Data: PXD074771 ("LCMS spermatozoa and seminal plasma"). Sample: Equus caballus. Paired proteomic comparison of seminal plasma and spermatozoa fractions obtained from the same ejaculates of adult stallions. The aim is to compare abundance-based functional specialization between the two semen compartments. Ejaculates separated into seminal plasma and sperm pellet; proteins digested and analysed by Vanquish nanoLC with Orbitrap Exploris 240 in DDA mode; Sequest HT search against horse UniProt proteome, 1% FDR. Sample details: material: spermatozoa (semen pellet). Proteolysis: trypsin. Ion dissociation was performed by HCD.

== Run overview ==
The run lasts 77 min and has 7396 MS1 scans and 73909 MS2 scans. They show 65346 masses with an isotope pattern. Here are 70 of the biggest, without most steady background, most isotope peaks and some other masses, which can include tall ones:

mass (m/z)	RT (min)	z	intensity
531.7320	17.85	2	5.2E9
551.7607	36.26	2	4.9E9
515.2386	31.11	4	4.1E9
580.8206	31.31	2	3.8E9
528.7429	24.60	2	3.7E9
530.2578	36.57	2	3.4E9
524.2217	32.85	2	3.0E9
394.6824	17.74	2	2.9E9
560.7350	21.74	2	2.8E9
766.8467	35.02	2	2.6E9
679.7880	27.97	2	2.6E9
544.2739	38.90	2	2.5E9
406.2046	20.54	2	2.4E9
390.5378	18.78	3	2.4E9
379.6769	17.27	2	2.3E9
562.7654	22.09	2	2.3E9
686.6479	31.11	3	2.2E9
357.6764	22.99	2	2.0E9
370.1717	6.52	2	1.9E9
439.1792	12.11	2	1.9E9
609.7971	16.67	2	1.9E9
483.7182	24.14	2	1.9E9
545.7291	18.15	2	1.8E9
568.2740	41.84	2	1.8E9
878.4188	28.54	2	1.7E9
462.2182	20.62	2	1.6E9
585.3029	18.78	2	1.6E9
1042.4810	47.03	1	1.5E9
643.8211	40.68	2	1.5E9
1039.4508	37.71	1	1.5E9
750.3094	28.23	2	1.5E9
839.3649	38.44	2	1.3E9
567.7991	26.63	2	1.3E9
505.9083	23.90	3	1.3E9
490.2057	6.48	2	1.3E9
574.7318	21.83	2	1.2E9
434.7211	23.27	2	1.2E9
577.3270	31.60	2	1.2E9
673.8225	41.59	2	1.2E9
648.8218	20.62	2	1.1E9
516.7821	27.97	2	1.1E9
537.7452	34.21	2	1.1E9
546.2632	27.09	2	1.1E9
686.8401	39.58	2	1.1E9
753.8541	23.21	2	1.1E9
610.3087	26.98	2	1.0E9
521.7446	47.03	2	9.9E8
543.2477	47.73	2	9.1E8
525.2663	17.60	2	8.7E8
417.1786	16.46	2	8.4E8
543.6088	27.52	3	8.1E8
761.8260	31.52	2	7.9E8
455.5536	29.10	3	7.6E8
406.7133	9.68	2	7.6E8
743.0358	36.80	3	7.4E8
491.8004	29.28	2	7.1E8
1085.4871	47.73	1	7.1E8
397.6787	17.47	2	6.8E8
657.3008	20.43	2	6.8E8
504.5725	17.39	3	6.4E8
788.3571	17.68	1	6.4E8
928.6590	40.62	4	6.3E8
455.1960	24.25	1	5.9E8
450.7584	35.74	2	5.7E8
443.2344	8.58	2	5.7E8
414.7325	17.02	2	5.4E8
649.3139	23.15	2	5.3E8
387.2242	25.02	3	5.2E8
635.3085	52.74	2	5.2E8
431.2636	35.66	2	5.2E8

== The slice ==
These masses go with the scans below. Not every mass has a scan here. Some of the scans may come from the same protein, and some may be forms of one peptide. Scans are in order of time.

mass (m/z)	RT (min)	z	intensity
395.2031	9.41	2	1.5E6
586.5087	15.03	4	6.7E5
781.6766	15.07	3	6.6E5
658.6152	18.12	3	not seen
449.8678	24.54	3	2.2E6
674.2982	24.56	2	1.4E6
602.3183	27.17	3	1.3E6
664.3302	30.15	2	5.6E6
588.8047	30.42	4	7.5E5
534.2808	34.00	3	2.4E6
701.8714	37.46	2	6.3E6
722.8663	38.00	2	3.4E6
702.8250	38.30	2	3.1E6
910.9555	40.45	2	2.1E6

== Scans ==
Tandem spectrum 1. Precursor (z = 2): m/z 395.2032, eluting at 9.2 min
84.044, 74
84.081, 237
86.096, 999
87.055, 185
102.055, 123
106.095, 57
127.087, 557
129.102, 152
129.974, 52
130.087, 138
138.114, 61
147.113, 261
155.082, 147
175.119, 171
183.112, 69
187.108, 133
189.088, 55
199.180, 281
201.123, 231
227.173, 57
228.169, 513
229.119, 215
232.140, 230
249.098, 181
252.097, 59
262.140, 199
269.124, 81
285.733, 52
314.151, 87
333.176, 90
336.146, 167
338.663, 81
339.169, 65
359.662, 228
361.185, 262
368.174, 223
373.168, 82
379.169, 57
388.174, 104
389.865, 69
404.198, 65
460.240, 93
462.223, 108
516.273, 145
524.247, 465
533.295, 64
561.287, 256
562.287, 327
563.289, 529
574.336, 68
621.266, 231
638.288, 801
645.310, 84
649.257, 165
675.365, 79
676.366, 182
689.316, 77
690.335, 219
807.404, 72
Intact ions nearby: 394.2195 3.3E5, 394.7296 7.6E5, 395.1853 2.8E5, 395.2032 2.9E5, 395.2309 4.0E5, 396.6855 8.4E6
Peak identities:
* 147.113 = y1
* 262.140 = y2
* 462.223 = y4
* 561.287 = y5
* 690.335 = y6
* 229.119 = b2
* 129.102 = y1-H2O
* 130.087 = y1-NH3
* 373.168 = y3-H2O
* 201.123 = a2
* 84.044 = E-H2O immonium
* 84.081 = K-NH3 immonium
* 102.055 = E immonium
Putative peptide: VEVAEDK (prob. 0.80)
Source protein: Heat shock 70 kDa protein 4L (HSPA4L, A0A9L0R8B3), if the peptide is right

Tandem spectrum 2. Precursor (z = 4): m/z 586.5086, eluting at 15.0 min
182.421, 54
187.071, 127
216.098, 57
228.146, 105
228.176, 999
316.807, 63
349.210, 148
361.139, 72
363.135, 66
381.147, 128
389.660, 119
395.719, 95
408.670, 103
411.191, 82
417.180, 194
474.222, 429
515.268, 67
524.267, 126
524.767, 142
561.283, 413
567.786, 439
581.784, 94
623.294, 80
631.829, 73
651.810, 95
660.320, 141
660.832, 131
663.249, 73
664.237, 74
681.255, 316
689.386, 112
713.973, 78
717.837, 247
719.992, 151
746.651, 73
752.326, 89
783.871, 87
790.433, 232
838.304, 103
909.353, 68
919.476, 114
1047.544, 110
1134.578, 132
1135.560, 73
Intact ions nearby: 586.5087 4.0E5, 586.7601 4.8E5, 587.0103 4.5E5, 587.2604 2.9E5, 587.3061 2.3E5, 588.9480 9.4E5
Peak identities:
* 349.210 = y3
* 561.283 = y5
* 689.386 = y6
* 790.433 = y7
* 395.719 = y7^2+
* 919.476 = y8
* 1047.544 = y10
* 524.267 = y10^2+
* 1134.578 = y11
* 567.786 = y11^2+
* 660.320 = y13^2+
* 717.837 = y14^2+
* 187.071 = b2
* 681.255 = b7
* 389.660 = b8^2+
* 909.353 = b9
* 515.268 = y10-H2O^2+
* 623.294 = y12-NH3^2+
* 651.810 = y13-NH3^2+
* 663.249 = b7-H2O
* 664.237 = b7-NH3
* 381.147 = b8-NH3^2+
* 216.098 = a3
* 524.767 = y10^2+ iso1
Putative peptide: AN(+0.98)GEHNGPMDGQSGAETKPDTTK (prob. 0.90) / ANGEHN(+0.98)GPMDGQSGAETKPDTTK (prob. 0.05)
Source protein: Heat shock 70 kDa protein 4L (HSPA4L, A0A9L0R8B3)

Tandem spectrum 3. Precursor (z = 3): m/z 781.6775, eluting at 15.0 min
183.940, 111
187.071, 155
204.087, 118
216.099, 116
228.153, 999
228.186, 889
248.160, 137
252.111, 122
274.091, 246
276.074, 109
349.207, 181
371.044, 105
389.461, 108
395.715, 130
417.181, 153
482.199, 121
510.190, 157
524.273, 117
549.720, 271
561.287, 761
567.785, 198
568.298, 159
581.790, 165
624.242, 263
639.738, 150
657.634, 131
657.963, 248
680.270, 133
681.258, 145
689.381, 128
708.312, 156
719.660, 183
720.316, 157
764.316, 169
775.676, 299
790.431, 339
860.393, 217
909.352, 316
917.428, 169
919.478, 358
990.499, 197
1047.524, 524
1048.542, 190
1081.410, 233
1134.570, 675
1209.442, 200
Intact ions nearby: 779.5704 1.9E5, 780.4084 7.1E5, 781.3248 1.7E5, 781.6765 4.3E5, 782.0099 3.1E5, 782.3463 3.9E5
The same neutral mass as scan 2, in a different charge state and at about the same time. The peaks in common include that scan's y6, y7, y7^2+, y8, y10, y10^2+, y11 and y11^2+.
Peak identities:
* 248.160 = y2
* 349.207 = y3
* 561.287 = y5
* 689.381 = y6
* 790.431 = y7
* 395.715 = y7^2+
* 919.478 = y8
* 990.499 = y9
* 1047.524 = y10
* 524.273 = y10^2+
* 1134.570 = y11
* 567.785 = y11^2+
* 860.393 = y17^2+
* 917.428 = y18^2+
* 187.071 = b2
* 510.190 = b5
* 624.242 = b6
* 681.258 = b7
* 909.352 = b9
* 1081.410 = b11
* 1209.442 = b12
* 639.738 = b13-H2O^2+
* 216.099 = a3
* 482.199 = a5
* 775.676 = precursor-H2O^3+
* 252.111 = int. HN
Putative peptide: AN(+0.98)GEHNGPMDGQSGAETKPDTTK (prob. 0.95)
Source protein: Heat shock 70 kDa protein 4L (HSPA4L, A0A9L0R8B3)

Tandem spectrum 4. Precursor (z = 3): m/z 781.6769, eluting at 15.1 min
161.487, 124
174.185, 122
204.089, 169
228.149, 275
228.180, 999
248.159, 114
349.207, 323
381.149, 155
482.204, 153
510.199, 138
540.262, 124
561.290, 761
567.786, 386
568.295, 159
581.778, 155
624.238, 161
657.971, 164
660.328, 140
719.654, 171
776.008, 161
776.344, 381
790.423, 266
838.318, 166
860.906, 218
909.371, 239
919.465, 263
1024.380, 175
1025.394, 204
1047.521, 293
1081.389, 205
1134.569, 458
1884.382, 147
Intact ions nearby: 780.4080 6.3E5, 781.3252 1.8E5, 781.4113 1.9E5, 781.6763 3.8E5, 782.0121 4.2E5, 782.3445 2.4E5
The same precursor as scan 3 and at about the same time. Shared peaks include that scan's y2, y3, y5, y7, y8, y10, y11 and y11^2+.
Peak identities:
* 248.159 = y2
* 349.207 = y3
* 561.290 = y5
* 790.423 = y7
* 919.465 = y8
* 1047.521 = y10
* 1134.569 = y11
* 567.786 = y11^2+
* 660.328 = y13^2+
* 719.654 = y21^3+
* 510.199 = b5
* 624.238 = b6
* 1024.380 = b10
* 1081.389 = b11
* 381.149 = b8-NH3^2+
* 776.008 = precursor-NH3^3+
* 776.344 = precursor-NH3^3+ iso1
Putative peptide: AN(+0.98)GEHNGPMDGQSGAETKPDTTK (prob. 0.85) / ANGEHN(+0.98)GPMDGQSGAETKPDTTK (prob. 0.10)
Source protein: Heat shock 70 kDa protein 4L (HSPA4L, A0A9L0R8B3)

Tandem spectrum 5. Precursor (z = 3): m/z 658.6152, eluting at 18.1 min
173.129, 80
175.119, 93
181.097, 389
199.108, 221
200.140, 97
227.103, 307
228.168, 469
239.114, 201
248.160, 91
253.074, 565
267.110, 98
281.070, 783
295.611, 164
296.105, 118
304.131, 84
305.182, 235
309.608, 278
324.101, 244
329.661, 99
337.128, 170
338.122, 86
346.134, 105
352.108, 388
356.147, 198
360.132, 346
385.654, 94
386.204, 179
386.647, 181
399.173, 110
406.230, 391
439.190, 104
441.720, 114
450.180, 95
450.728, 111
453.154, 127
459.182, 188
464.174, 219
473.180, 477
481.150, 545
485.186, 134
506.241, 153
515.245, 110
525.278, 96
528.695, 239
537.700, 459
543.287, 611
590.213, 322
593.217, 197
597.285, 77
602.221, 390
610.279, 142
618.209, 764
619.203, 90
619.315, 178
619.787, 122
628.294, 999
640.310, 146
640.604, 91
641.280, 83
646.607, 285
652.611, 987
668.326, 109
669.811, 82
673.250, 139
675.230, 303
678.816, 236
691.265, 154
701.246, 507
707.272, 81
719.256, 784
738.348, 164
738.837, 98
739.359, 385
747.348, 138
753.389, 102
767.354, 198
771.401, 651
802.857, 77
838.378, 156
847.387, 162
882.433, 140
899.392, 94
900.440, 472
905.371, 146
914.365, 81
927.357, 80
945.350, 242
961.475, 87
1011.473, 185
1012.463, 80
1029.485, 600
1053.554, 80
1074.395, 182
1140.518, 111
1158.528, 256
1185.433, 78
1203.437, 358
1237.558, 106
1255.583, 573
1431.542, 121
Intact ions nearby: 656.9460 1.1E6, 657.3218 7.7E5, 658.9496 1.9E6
Peak identities:
* 248.160 = y2
* 305.182 = y3
* 406.230 = y4
* 543.287 = y5
* 329.661 = y6^2+
* 771.401 = y7
* 386.204 = y7^2+
* 900.440 = y8
* 450.728 = y8^2+
* 1029.485 = y9
* 515.245 = y9^2+
* 1158.528 = y10
* 1255.583 = y11
* 628.294 = y11^2+
* 678.816 = y12^2+
* 747.348 = y13^2+
* 847.387 = y15^2+
* 281.070 = b2
* 352.108 = b3
* 481.150 = b4
* 618.209 = b5
* 309.608 = b5^2+
* 719.256 = b6
* 360.132 = b6^2+
* 945.350 = b8
* 473.180 = b8^2+
* 1074.395 = b9
* 537.700 = b9^2+
* 1203.437 = b10
* 602.221 = b10^2+
* 1431.542 = b12
* 914.365 = b16^2+
* 525.278 = y5-H2O
* 640.310 = y6-H2O
* 753.389 = y7-H2O
* 882.433 = y8-H2O
* 441.720 = y8-H2O^2+
* 1011.473 = y9-H2O
* 1012.463 = y9-NH3
* 506.241 = y9-H2O^2+
* 1140.518 = y10-H2O
* 669.811 = y12-H2O^2+
* 738.348 = y13-H2O^2+
* 738.837 = y13-NH3^2+
* 802.857 = y14-H2O^2+
* 838.378 = y15-H2O^2+
* 701.246 = b6-H2O
* 464.174 = b8-H2O^2+
* 528.695 = b9-H2O^2+
* 1185.433 = b10-H2O
* 593.217 = b10-H2O^2+
* 707.272 = b12-H2O^2+
* 253.074 = a2
* 453.154 = a4
* 590.213 = a5
* 691.265 = a6
* 652.611 = precursor-H2O^3+
* 181.097 = int. TP-H2O
* 199.108 = int. TP
* 227.103 = int. PE
* 239.114 = int. HT
* 267.110 = int. EH
* 356.147 = int. PEE
* 439.190 = int. AEHT
* 485.186 = int. PEEE
Putative peptide: C(+39.99)HAEHTPEEEIDHTGTK (prob. 0.75)
Source protein: Heat shock 70 kDa protein 4L (HSPA4L, A0A9L0R8B3), if the peptide is right

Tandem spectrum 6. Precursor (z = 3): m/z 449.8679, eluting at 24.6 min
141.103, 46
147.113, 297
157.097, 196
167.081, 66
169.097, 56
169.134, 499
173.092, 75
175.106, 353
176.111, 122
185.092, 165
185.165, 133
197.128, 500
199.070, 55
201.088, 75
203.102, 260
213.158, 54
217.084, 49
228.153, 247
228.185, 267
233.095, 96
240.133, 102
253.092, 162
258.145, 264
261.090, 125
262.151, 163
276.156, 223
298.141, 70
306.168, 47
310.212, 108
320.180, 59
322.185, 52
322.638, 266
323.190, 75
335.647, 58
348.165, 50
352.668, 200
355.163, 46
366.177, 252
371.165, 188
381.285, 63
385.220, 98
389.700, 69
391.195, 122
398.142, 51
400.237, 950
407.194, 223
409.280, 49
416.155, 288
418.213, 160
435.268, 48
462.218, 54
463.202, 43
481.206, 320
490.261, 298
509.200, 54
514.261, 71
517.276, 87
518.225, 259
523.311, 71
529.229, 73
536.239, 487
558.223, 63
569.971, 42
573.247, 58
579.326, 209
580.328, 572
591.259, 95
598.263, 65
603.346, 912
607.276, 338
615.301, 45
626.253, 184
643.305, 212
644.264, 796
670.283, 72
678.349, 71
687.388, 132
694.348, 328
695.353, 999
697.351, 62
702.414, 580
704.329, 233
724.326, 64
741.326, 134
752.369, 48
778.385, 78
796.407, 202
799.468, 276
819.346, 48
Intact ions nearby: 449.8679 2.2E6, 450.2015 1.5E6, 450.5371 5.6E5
Peak identities:
* 147.113 = y1
* 276.156 = y2
* 407.194 = y3
* 536.239 = y4
* 607.276 = y5
* 704.329 = y6
* 352.668 = y6^2+
* 819.346 = y7
* 416.155 = b3
* 644.264 = b5
* 322.638 = b5^2+
* 741.326 = b6
* 371.165 = b6^2+
* 258.145 = y2-H2O
* 518.225 = y4-H2O
* 261.090 = b2-H2O
* 398.142 = b3-H2O
* 626.253 = b5-H2O
* 298.141 = int. PAE
* 366.177 = int. DHL
* 481.206 = int. DHLD
* 558.223 = int. PAEME
Putative peptide: YDHLDPAEMEK (prob. 0.99)
Source protein: Heat shock 70 kDa protein 4L (HSPA4L, A0A9L0R8B3)
Probable second peptide in the scan: VPVLVESR (2+), giving b2 197.128, y2 262.151, y3 391.195, b4 409.280, y4 490.261, y5 603.346, y6 702.414, y7 799.468

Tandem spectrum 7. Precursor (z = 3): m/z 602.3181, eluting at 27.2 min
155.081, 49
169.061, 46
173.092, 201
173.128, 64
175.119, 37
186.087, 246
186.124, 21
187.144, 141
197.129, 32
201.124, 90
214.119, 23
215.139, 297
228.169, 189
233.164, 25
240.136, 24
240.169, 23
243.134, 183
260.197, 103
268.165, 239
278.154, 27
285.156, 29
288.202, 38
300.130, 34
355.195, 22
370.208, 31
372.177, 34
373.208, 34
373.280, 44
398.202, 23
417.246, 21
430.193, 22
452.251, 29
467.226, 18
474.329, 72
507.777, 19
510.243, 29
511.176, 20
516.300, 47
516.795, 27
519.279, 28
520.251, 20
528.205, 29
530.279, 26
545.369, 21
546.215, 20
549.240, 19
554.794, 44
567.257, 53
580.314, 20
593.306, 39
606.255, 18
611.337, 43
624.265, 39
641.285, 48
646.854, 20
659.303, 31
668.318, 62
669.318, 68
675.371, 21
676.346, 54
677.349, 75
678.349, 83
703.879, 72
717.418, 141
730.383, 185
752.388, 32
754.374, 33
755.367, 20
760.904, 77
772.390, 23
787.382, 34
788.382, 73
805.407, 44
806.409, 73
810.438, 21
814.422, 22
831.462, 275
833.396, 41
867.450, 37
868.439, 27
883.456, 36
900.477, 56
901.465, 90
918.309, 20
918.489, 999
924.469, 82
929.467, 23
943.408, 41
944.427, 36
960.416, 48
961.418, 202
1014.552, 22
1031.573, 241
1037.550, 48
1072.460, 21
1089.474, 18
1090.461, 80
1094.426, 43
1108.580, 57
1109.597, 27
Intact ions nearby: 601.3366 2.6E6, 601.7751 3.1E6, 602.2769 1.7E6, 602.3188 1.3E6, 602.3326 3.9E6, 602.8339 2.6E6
Peak identities:
* 175.119 = y1
* 520.251 = y6
* 730.383 = y8
* 867.450 = y9
* 924.469 = y10
* 1037.550 = y11
* 519.279 = y11^2+
* 1108.580 = y12
* 554.794 = y12^2+
* 611.337 = y13^2+
* 646.854 = y14^2+
* 675.371 = y15^2+
* 703.879 = y16^2+
* 760.904 = y17^2+
* 810.438 = y18^2+
* 186.087 = b2
* 285.156 = b3
* 772.390 = b18^2+
* 752.388 = y17-NH3^2+
* 169.061 = b2-NH3
* 567.257 = b7-NH3
Putative peptide: ANVNGGAIALGHPLGGSGSR (prob. 0.99)
Source protein: Mitochondrial 3-ketoacyl-CoA thiolase-like protein (ACAA2, K9K2H8)

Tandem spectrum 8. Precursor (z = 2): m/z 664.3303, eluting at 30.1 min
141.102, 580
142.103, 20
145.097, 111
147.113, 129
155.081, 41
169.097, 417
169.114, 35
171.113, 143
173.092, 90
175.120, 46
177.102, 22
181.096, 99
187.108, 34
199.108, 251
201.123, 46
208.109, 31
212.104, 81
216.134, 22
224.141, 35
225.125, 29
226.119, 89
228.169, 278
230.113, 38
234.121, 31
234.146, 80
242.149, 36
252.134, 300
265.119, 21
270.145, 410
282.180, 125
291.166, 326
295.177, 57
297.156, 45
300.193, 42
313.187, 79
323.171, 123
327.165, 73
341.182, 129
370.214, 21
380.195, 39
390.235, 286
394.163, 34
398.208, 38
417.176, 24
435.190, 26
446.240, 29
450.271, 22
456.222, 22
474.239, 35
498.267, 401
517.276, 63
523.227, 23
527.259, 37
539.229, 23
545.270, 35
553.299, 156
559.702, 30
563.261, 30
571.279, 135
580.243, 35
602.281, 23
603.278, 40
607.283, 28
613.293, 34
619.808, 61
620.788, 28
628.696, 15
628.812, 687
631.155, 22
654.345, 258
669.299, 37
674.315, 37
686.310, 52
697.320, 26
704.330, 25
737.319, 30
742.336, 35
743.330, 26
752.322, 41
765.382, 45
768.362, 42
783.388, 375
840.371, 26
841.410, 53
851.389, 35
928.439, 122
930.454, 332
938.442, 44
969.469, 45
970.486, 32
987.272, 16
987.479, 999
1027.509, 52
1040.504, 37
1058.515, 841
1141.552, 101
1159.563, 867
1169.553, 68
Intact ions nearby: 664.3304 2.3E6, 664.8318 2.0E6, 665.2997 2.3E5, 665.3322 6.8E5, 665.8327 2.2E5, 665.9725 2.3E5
Peak identities:
* 147.113 = y1
* 234.146 = y2
* 291.166 = y3
* 390.235 = y4
* 553.299 = y5
* 654.345 = y6
* 783.388 = y7
* 930.454 = y8
* 987.479 = y9
* 1058.515 = y10
* 1159.563 = y11
* 628.812 = y12^2+
* 169.097 = b2
* 270.145 = b3
* 341.182 = b4
* 398.208 = b5
* 545.270 = b6
* 674.315 = b7
* 216.134 = y2-H2O
* 765.382 = y7-H2O
* 969.469 = y9-H2O
* 1040.504 = y10-H2O
* 1141.552 = y11-H2O
* 571.279 = y11-H2O^2+
* 619.808 = y12-H2O^2+
* 252.134 = b3-H2O
* 323.171 = b4-H2O
* 380.195 = b5-H2O
* 527.259 = b6-H2O
* 141.102 = a2
* 242.149 = a3
* 313.187 = a4
* 517.276 = a6
* 145.097 = int. TA-CO
* 155.081 = int. TA-H2O
* 171.113 = int. PT-CO
* 173.092 = int. TA
* 181.096 = int. PT-H2O
* 199.108 = int. PT
* 212.104 = int. TAG-H2O
* 230.113 = int. TAG
* 265.119 = int. TY
* 327.165 = int. PTAG
* 394.163 = int. ETY
* 435.190 = int. GFET
* 603.278 = int. PTAGFE
Putative peptide: APTAGFETYVGSK (prob. 0.75)

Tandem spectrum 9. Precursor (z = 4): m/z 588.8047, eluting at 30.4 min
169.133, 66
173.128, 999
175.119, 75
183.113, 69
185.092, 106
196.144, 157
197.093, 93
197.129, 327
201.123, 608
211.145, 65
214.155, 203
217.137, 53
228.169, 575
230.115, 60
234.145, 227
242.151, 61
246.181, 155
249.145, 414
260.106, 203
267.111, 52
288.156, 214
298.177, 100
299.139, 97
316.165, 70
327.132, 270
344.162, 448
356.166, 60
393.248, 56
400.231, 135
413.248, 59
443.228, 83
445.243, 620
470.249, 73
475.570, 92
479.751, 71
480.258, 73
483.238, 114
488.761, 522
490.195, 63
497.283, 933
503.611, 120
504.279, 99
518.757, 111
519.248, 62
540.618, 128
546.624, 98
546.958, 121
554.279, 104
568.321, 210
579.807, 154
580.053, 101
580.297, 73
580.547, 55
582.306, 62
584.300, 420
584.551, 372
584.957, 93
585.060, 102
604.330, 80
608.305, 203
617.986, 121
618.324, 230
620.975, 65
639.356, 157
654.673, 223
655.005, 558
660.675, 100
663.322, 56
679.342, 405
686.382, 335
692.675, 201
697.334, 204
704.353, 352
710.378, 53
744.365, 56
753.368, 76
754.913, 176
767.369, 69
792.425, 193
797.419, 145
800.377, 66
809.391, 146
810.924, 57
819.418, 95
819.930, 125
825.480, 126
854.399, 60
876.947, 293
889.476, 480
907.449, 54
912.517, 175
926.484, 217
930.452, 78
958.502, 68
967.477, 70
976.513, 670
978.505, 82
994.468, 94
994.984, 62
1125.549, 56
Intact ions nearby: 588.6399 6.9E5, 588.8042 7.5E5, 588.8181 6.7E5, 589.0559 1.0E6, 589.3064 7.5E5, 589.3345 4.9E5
Peak identities:
* 234.145 = y2
* 604.330 = y5
* 686.382 = y12^2+
* 754.913 = y13^2+
* 503.611 = y13^3+
* 546.624 = y14^3+
* 876.947 = y15^2+
* 584.957 = y15^3+
* 926.484 = y16^2+
* 617.986 = y16^3+
* 660.675 = y17^3+
* 704.353 = y18^3+
* 242.151 = b2
* 810.924 = y14-NH3^2+
* 356.166 = b3-NH3
* 483.238 = b4-H2O
* 582.306 = b5-H2O
* 697.334 = b6-H2O
* 809.391 = b14-H2O^2+
* 930.452 = b16-H2O^2+
* 994.984 = b17-NH3^2+
* 214.155 = a2
* 584.300 = precursor-H2O^4+
* 584.551 = precursor-NH3^4+
* 546.958 = y14^3+ iso1
* 618.324 = y16^3+ iso1
Putative peptide: QIMQVDEHARPQTTLEQLSK (prob. 0.90)
Source protein: Mitochondrial 3-ketoacyl-CoA thiolase-like protein (ACAA2, K9K2H8)

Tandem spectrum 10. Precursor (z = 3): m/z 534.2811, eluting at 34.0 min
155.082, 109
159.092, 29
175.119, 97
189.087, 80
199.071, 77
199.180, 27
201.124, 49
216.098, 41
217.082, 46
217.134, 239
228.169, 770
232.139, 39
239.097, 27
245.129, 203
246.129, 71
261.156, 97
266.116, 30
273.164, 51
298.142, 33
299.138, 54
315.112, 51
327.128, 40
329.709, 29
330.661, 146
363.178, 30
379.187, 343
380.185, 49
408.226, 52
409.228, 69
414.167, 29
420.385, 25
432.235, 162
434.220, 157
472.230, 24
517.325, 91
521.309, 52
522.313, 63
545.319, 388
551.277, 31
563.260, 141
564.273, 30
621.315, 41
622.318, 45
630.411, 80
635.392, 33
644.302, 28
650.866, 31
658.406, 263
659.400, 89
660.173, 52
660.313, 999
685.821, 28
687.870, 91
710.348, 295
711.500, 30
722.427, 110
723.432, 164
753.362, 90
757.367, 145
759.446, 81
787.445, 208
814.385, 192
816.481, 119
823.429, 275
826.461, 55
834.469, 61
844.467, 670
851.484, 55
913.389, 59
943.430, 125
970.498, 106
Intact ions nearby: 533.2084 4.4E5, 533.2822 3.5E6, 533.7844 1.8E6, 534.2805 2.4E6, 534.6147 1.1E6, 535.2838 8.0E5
Peak identities:
* 175.119 = y1
* 232.139 = y2
* 363.178 = y3
* 434.220 = y4
* 563.260 = y5
* 660.313 = y6
* 330.661 = y6^2+
* 757.367 = y7
* 379.187 = y7^2+
* 814.385 = y8
* 943.430 = y9
* 432.235 = b3
* 545.319 = b4
* 273.164 = b4^2+
* 658.406 = b5
* 329.709 = b5^2+
* 787.445 = b6
* 844.467 = b7
* 826.461 = b7-H2O
* 517.325 = a4
* 630.411 = a5
* 759.446 = a6
* 155.082 = int. GP
* 298.142 = int. PEA
Putative peptide: RFQLLEGPPEAMGR (prob. 0.99)
Source protein: Rab GDP dissociation inhibitor (GDI1, A0A3Q2HND7)

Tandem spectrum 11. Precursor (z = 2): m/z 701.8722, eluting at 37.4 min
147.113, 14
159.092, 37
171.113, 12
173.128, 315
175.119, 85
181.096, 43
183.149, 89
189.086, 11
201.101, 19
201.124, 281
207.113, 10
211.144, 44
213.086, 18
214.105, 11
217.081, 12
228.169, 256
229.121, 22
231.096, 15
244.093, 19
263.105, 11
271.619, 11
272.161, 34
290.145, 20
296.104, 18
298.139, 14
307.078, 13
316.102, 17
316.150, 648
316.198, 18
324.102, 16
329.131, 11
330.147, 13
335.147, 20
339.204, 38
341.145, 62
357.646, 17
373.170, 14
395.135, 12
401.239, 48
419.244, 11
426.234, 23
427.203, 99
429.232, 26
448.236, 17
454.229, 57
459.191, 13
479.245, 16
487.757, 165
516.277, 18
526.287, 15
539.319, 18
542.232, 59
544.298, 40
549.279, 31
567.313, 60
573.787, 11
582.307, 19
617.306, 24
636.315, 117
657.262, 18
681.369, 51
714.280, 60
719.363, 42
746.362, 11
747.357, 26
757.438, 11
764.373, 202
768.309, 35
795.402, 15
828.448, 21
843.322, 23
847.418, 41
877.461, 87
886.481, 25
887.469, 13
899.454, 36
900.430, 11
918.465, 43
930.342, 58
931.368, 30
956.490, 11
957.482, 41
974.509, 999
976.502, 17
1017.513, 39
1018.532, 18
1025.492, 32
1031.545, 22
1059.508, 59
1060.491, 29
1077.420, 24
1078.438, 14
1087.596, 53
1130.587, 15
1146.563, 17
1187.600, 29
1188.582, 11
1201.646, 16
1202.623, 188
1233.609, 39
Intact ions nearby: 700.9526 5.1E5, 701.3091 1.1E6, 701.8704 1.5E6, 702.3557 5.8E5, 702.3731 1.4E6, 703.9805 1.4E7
Peak identities:
* 175.119 = y1
* 335.147 = y2
* 448.236 = y3
* 549.279 = y4
* 636.315 = y5
* 764.373 = y6
* 877.461 = y7
* 974.509 = y8
* 487.757 = y8^2+
* 1087.596 = y9
* 544.298 = y9^2+
* 1202.623 = y10
* 201.124 = b2
* 316.150 = b3
* 429.232 = b4
* 526.287 = b5
* 746.362 = y6-H2O
* 747.357 = y6-NH3
* 956.490 = y8-H2O
* 957.482 = y8-NH3
* 479.245 = y8-NH3^2+
* 298.139 = b3-H2O
* 173.128 = a2
* 401.239 = a4
* 183.149 = int. LP-CO
* 189.086 = int. ST
* 211.144 = int. LP
* 339.204 = int. PIQ
* 426.234 = int. PIQS
Putative peptide: SIDLPIQSTLC(+57.02)R (prob. 0.99)
Source protein: Heat shock 70 kDa protein 4L (HSPA4L, A0A9L0R8B3)
Probable second peptide in the scan: GISDLAQHYLMR (2+), giving b2 171.113, b4 373.170, y3 419.244, y4 582.307, y5 719.363, y7 918.465, y8 1031.545, y10 1233.609

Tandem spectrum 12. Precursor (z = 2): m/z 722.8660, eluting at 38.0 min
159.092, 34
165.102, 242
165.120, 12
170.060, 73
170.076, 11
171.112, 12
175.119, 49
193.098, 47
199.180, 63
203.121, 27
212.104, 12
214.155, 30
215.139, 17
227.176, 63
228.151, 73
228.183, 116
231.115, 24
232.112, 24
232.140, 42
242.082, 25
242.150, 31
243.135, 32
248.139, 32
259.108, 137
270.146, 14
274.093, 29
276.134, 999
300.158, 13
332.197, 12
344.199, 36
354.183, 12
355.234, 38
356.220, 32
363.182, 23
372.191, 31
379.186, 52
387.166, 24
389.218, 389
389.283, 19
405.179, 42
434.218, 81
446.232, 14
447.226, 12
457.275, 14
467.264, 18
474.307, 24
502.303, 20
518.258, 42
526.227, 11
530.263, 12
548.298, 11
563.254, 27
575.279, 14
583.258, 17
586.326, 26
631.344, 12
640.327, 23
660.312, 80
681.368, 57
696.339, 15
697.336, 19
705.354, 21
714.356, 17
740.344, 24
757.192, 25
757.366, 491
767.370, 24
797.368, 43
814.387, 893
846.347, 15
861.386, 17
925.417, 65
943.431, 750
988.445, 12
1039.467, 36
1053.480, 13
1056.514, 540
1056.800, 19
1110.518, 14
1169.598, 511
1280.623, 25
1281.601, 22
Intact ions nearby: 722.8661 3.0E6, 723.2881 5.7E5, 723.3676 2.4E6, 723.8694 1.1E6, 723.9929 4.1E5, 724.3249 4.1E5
Against scan 10, the neutral mass is about 156.10 Da lighter. Recurring here: scan 10's y2, y3, y4, y6, y7, y7^2+, y8 and y9. Moved by the same mass: scan 10's b3 to 276.134 (b2 here), b4 to 389.218 (b3 here), b5 to 502.303 (b4 here), b6 to 631.344 (b5 here).
Peak identities:
* 175.119 = y1
* 232.140 = y2
* 363.182 = y3
* 434.218 = y4
* 660.312 = y6
* 757.366 = y7
* 379.186 = y7^2+
* 814.387 = y8
* 943.431 = y9
* 1056.514 = y10
* 1169.598 = y11
* 276.134 = b2
* 389.218 = b3
* 502.303 = b4
* 631.344 = b5
* 740.344 = y7-NH3
* 797.368 = y8-NH3
* 925.417 = y9-H2O
* 1280.623 = y12-NH3
* 640.327 = y12-H2O^2+
* 259.108 = b2-NH3
* 372.191 = b3-NH3
* 248.139 = a2
* 474.307 = a4
* 714.356 = precursor-NH3^2+
* 199.180 = int. LL-CO
* 214.155 = int. QL-CO
* 215.139 = int. LE-CO
* 227.176 = int. LL
* 242.150 = int. QL
* 243.135 = int. LE
* 300.158 = int. LEG
* 355.234 = int. QLL
* 356.220 = int. LLE
* 583.258 = int. PPEAMG
Putative peptide: FQLLEGPPEAMGR (prob. 0.99)
Source protein: Rab GDP dissociation inhibitor (GDI1, A0A3Q2HND7)

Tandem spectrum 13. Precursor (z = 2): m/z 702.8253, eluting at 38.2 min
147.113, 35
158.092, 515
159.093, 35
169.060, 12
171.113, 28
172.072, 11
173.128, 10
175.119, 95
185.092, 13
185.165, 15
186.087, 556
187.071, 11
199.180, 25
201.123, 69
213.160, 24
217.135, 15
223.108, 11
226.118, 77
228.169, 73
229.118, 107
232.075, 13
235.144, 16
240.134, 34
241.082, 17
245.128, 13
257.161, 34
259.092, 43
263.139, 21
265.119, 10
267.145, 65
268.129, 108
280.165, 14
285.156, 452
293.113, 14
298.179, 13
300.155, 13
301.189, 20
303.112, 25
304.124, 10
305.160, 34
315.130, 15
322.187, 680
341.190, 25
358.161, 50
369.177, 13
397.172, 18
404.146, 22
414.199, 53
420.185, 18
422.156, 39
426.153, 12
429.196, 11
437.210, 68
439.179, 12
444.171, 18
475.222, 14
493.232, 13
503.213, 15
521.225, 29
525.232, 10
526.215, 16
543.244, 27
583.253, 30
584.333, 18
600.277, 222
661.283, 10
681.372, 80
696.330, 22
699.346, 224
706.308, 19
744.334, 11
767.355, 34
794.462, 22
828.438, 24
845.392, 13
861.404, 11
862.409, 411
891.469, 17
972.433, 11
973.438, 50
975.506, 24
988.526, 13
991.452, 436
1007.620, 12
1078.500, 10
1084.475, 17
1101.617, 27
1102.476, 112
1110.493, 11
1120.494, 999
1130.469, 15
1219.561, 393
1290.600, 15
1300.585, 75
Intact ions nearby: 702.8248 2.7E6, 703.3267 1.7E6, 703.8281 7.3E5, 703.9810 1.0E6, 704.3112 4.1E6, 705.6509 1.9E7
Peak identities:
* 175.119 = y1
* 322.187 = y2
* 437.210 = y3
* 600.277 = y4
* 699.346 = y5
* 862.409 = y6
* 991.452 = y7
* 1120.494 = y8
* 1219.561 = y9
* 1290.600 = y10
* 186.087 = b2
* 285.156 = b3
* 414.199 = b4
* 543.244 = b5
* 706.308 = b6
* 305.160 = y2-NH3
* 420.185 = y3-NH3
* 583.253 = y4-NH3
* 973.438 = y7-H2O
* 1102.476 = y8-H2O
* 169.060 = b2-NH3
* 267.145 = b3-H2O
* 268.129 = b3-NH3
* 397.172 = b4-NH3
* 525.232 = b5-H2O
* 526.215 = b5-NH3
* 158.092 = a2
* 257.161 = a3
* 171.113 = int. AV
* 201.123 = int. VE-CO
* 229.118 = int. VE
* 235.144 = int. YV-CO
* 241.082 = int. EE-H2O
* 259.092 = int. EE
* 263.139 = int. YV
* 265.119 = int. EY-CO
* 293.113 = int. EY
* 300.155 = int. AVE
* 358.161 = int. VEE
* 404.146 = int. EEY-H2O
* 422.156 = int. EEY
* 429.196 = int. AVEE
* 521.225 = int. VEEY
Putative peptide: NAVEEYVYDFR (prob. 0.99)
Source protein: Heat shock 70 kDa protein 4L (HSPA4L, A0A9L0R8B3)

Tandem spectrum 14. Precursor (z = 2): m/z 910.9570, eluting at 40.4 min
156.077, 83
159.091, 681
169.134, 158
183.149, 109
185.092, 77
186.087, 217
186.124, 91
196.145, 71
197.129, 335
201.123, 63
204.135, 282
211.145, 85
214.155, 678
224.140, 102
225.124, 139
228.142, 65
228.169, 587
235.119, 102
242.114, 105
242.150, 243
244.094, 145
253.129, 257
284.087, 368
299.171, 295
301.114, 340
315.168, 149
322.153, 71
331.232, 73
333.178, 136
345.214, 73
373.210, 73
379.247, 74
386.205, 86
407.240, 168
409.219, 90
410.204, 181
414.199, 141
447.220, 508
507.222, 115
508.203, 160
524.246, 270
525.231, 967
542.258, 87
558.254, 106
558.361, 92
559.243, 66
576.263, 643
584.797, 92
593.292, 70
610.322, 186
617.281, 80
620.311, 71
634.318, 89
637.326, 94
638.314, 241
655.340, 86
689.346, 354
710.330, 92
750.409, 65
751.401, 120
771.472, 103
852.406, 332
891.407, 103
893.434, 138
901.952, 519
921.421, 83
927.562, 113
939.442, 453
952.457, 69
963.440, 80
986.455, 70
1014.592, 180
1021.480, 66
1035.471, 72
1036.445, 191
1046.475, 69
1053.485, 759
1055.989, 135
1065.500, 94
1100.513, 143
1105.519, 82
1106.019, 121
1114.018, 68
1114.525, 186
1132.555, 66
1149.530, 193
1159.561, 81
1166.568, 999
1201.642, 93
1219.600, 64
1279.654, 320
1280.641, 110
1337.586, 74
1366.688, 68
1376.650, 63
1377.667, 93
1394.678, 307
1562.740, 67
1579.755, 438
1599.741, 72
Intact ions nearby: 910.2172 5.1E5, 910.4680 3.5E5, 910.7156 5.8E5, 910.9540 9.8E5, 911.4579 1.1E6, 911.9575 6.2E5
Peak identities:
* 204.135 = y2
* 333.178 = y3
* 447.220 = y4
* 576.263 = y5
* 689.346 = y6
* 852.406 = y7
* 939.442 = y8
* 1053.485 = y9
* 1166.568 = y10
* 1279.654 = y11
* 1394.678 = y12
* 1579.755 = y14
* 242.150 = b2
* 299.171 = b3
* 542.258 = b5
* 655.340 = b6
* 1132.555 = b10
* 186.124 = y2-H2O
* 315.168 = y3-H2O
* 558.254 = y5-H2O
* 1035.471 = y9-H2O
* 1562.740 = y14-NH3
* 224.140 = b2-H2O
* 225.124 = b2-NH3
* 409.219 = b4-H2O
* 410.204 = b4-NH3
* 524.246 = b5-H2O
* 525.231 = b5-NH3
* 637.326 = b6-H2O
* 638.314 = b6-NH3
* 750.409 = b7-H2O
* 751.401 = b7-NH3
* 214.155 = a2
* 901.952 = precursor-H2O^2+
* 186.087 = int. GQ
* 244.094 = int. QD
* 301.114 = int. GQD
* 414.199 = int. LGQD
Putative peptide: QLGQDILNSYIENEGK (prob. 0.99)
Source protein: Heat shock 70 kDa protein 4L (HSPA4L, A0A9L0R8B3)
Probable second peptide in the scan: LGVHPTSC(+57.02)HGWIIGEHGDSSVPLWSGVNVAGVALK (4+), giving y3 331.232, b4 407.240, y6 558.361, y8 771.472, y10 927.562, y11 1014.592

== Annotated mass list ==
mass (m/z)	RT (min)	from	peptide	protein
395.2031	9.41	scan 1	VEVAEDK (uncertain)	HSPA4L, if the peptide is right
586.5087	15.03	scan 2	AN(+0.98)GEHNGPMDGQSGAETKPDTTK (site uncertain)	HSPA4L
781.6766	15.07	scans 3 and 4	AN(+0.98)GEHNGPMDGQSGAETKPDTTK	HSPA4L
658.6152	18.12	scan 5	C(+39.99)HAEHTPEEEIDHTGTK (uncertain)	HSPA4L, if the peptide is right
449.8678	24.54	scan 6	YDHLDPAEMEK	HSPA4L
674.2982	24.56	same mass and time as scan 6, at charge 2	YDHLDPAEMEK	HSPA4L
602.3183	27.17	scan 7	ANVNGGAIALGHPLGGSGSR	ACAA2
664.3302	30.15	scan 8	APTAGFETYVGSK (uncertain)	-
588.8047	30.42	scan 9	QIMQVDEHARPQTTLEQLSK	ACAA2
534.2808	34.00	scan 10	RFQLLEGPPEAMGR	GDI1
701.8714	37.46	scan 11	SIDLPIQSTLC(+57.02)R	HSPA4L
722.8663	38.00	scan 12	FQLLEGPPEAMGR	GDI1
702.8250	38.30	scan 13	NAVEEYVYDFR	HSPA4L
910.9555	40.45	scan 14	QLGQDILNSYIENEGK	HSPA4L

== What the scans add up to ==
- Scans 2, 3, 4, 6, 11, 13 and 14: 5 peptides of Heat shock 70 kDa protein 4L (HSPA4L, A0A9L0R8B3). These scans cover residues 682-709, 725-735, 829-839 and 905-927 of its 941 residues. Scans 1 and 5 may belong here too.
- Scans 7 and 9: 2 peptides of Mitochondrial 3-ketoacyl-CoA thiolase-like protein (ACAA2, K9K2H8). These scans cover residues 215-234 and 341-360 of its 397 residues.
- Scans 10 and 12: 2 peptides of Rab GDP dissociation inhibitor (GDI1, A0A3Q2HND7). These scans cover residues 182-195 of its 574 residues.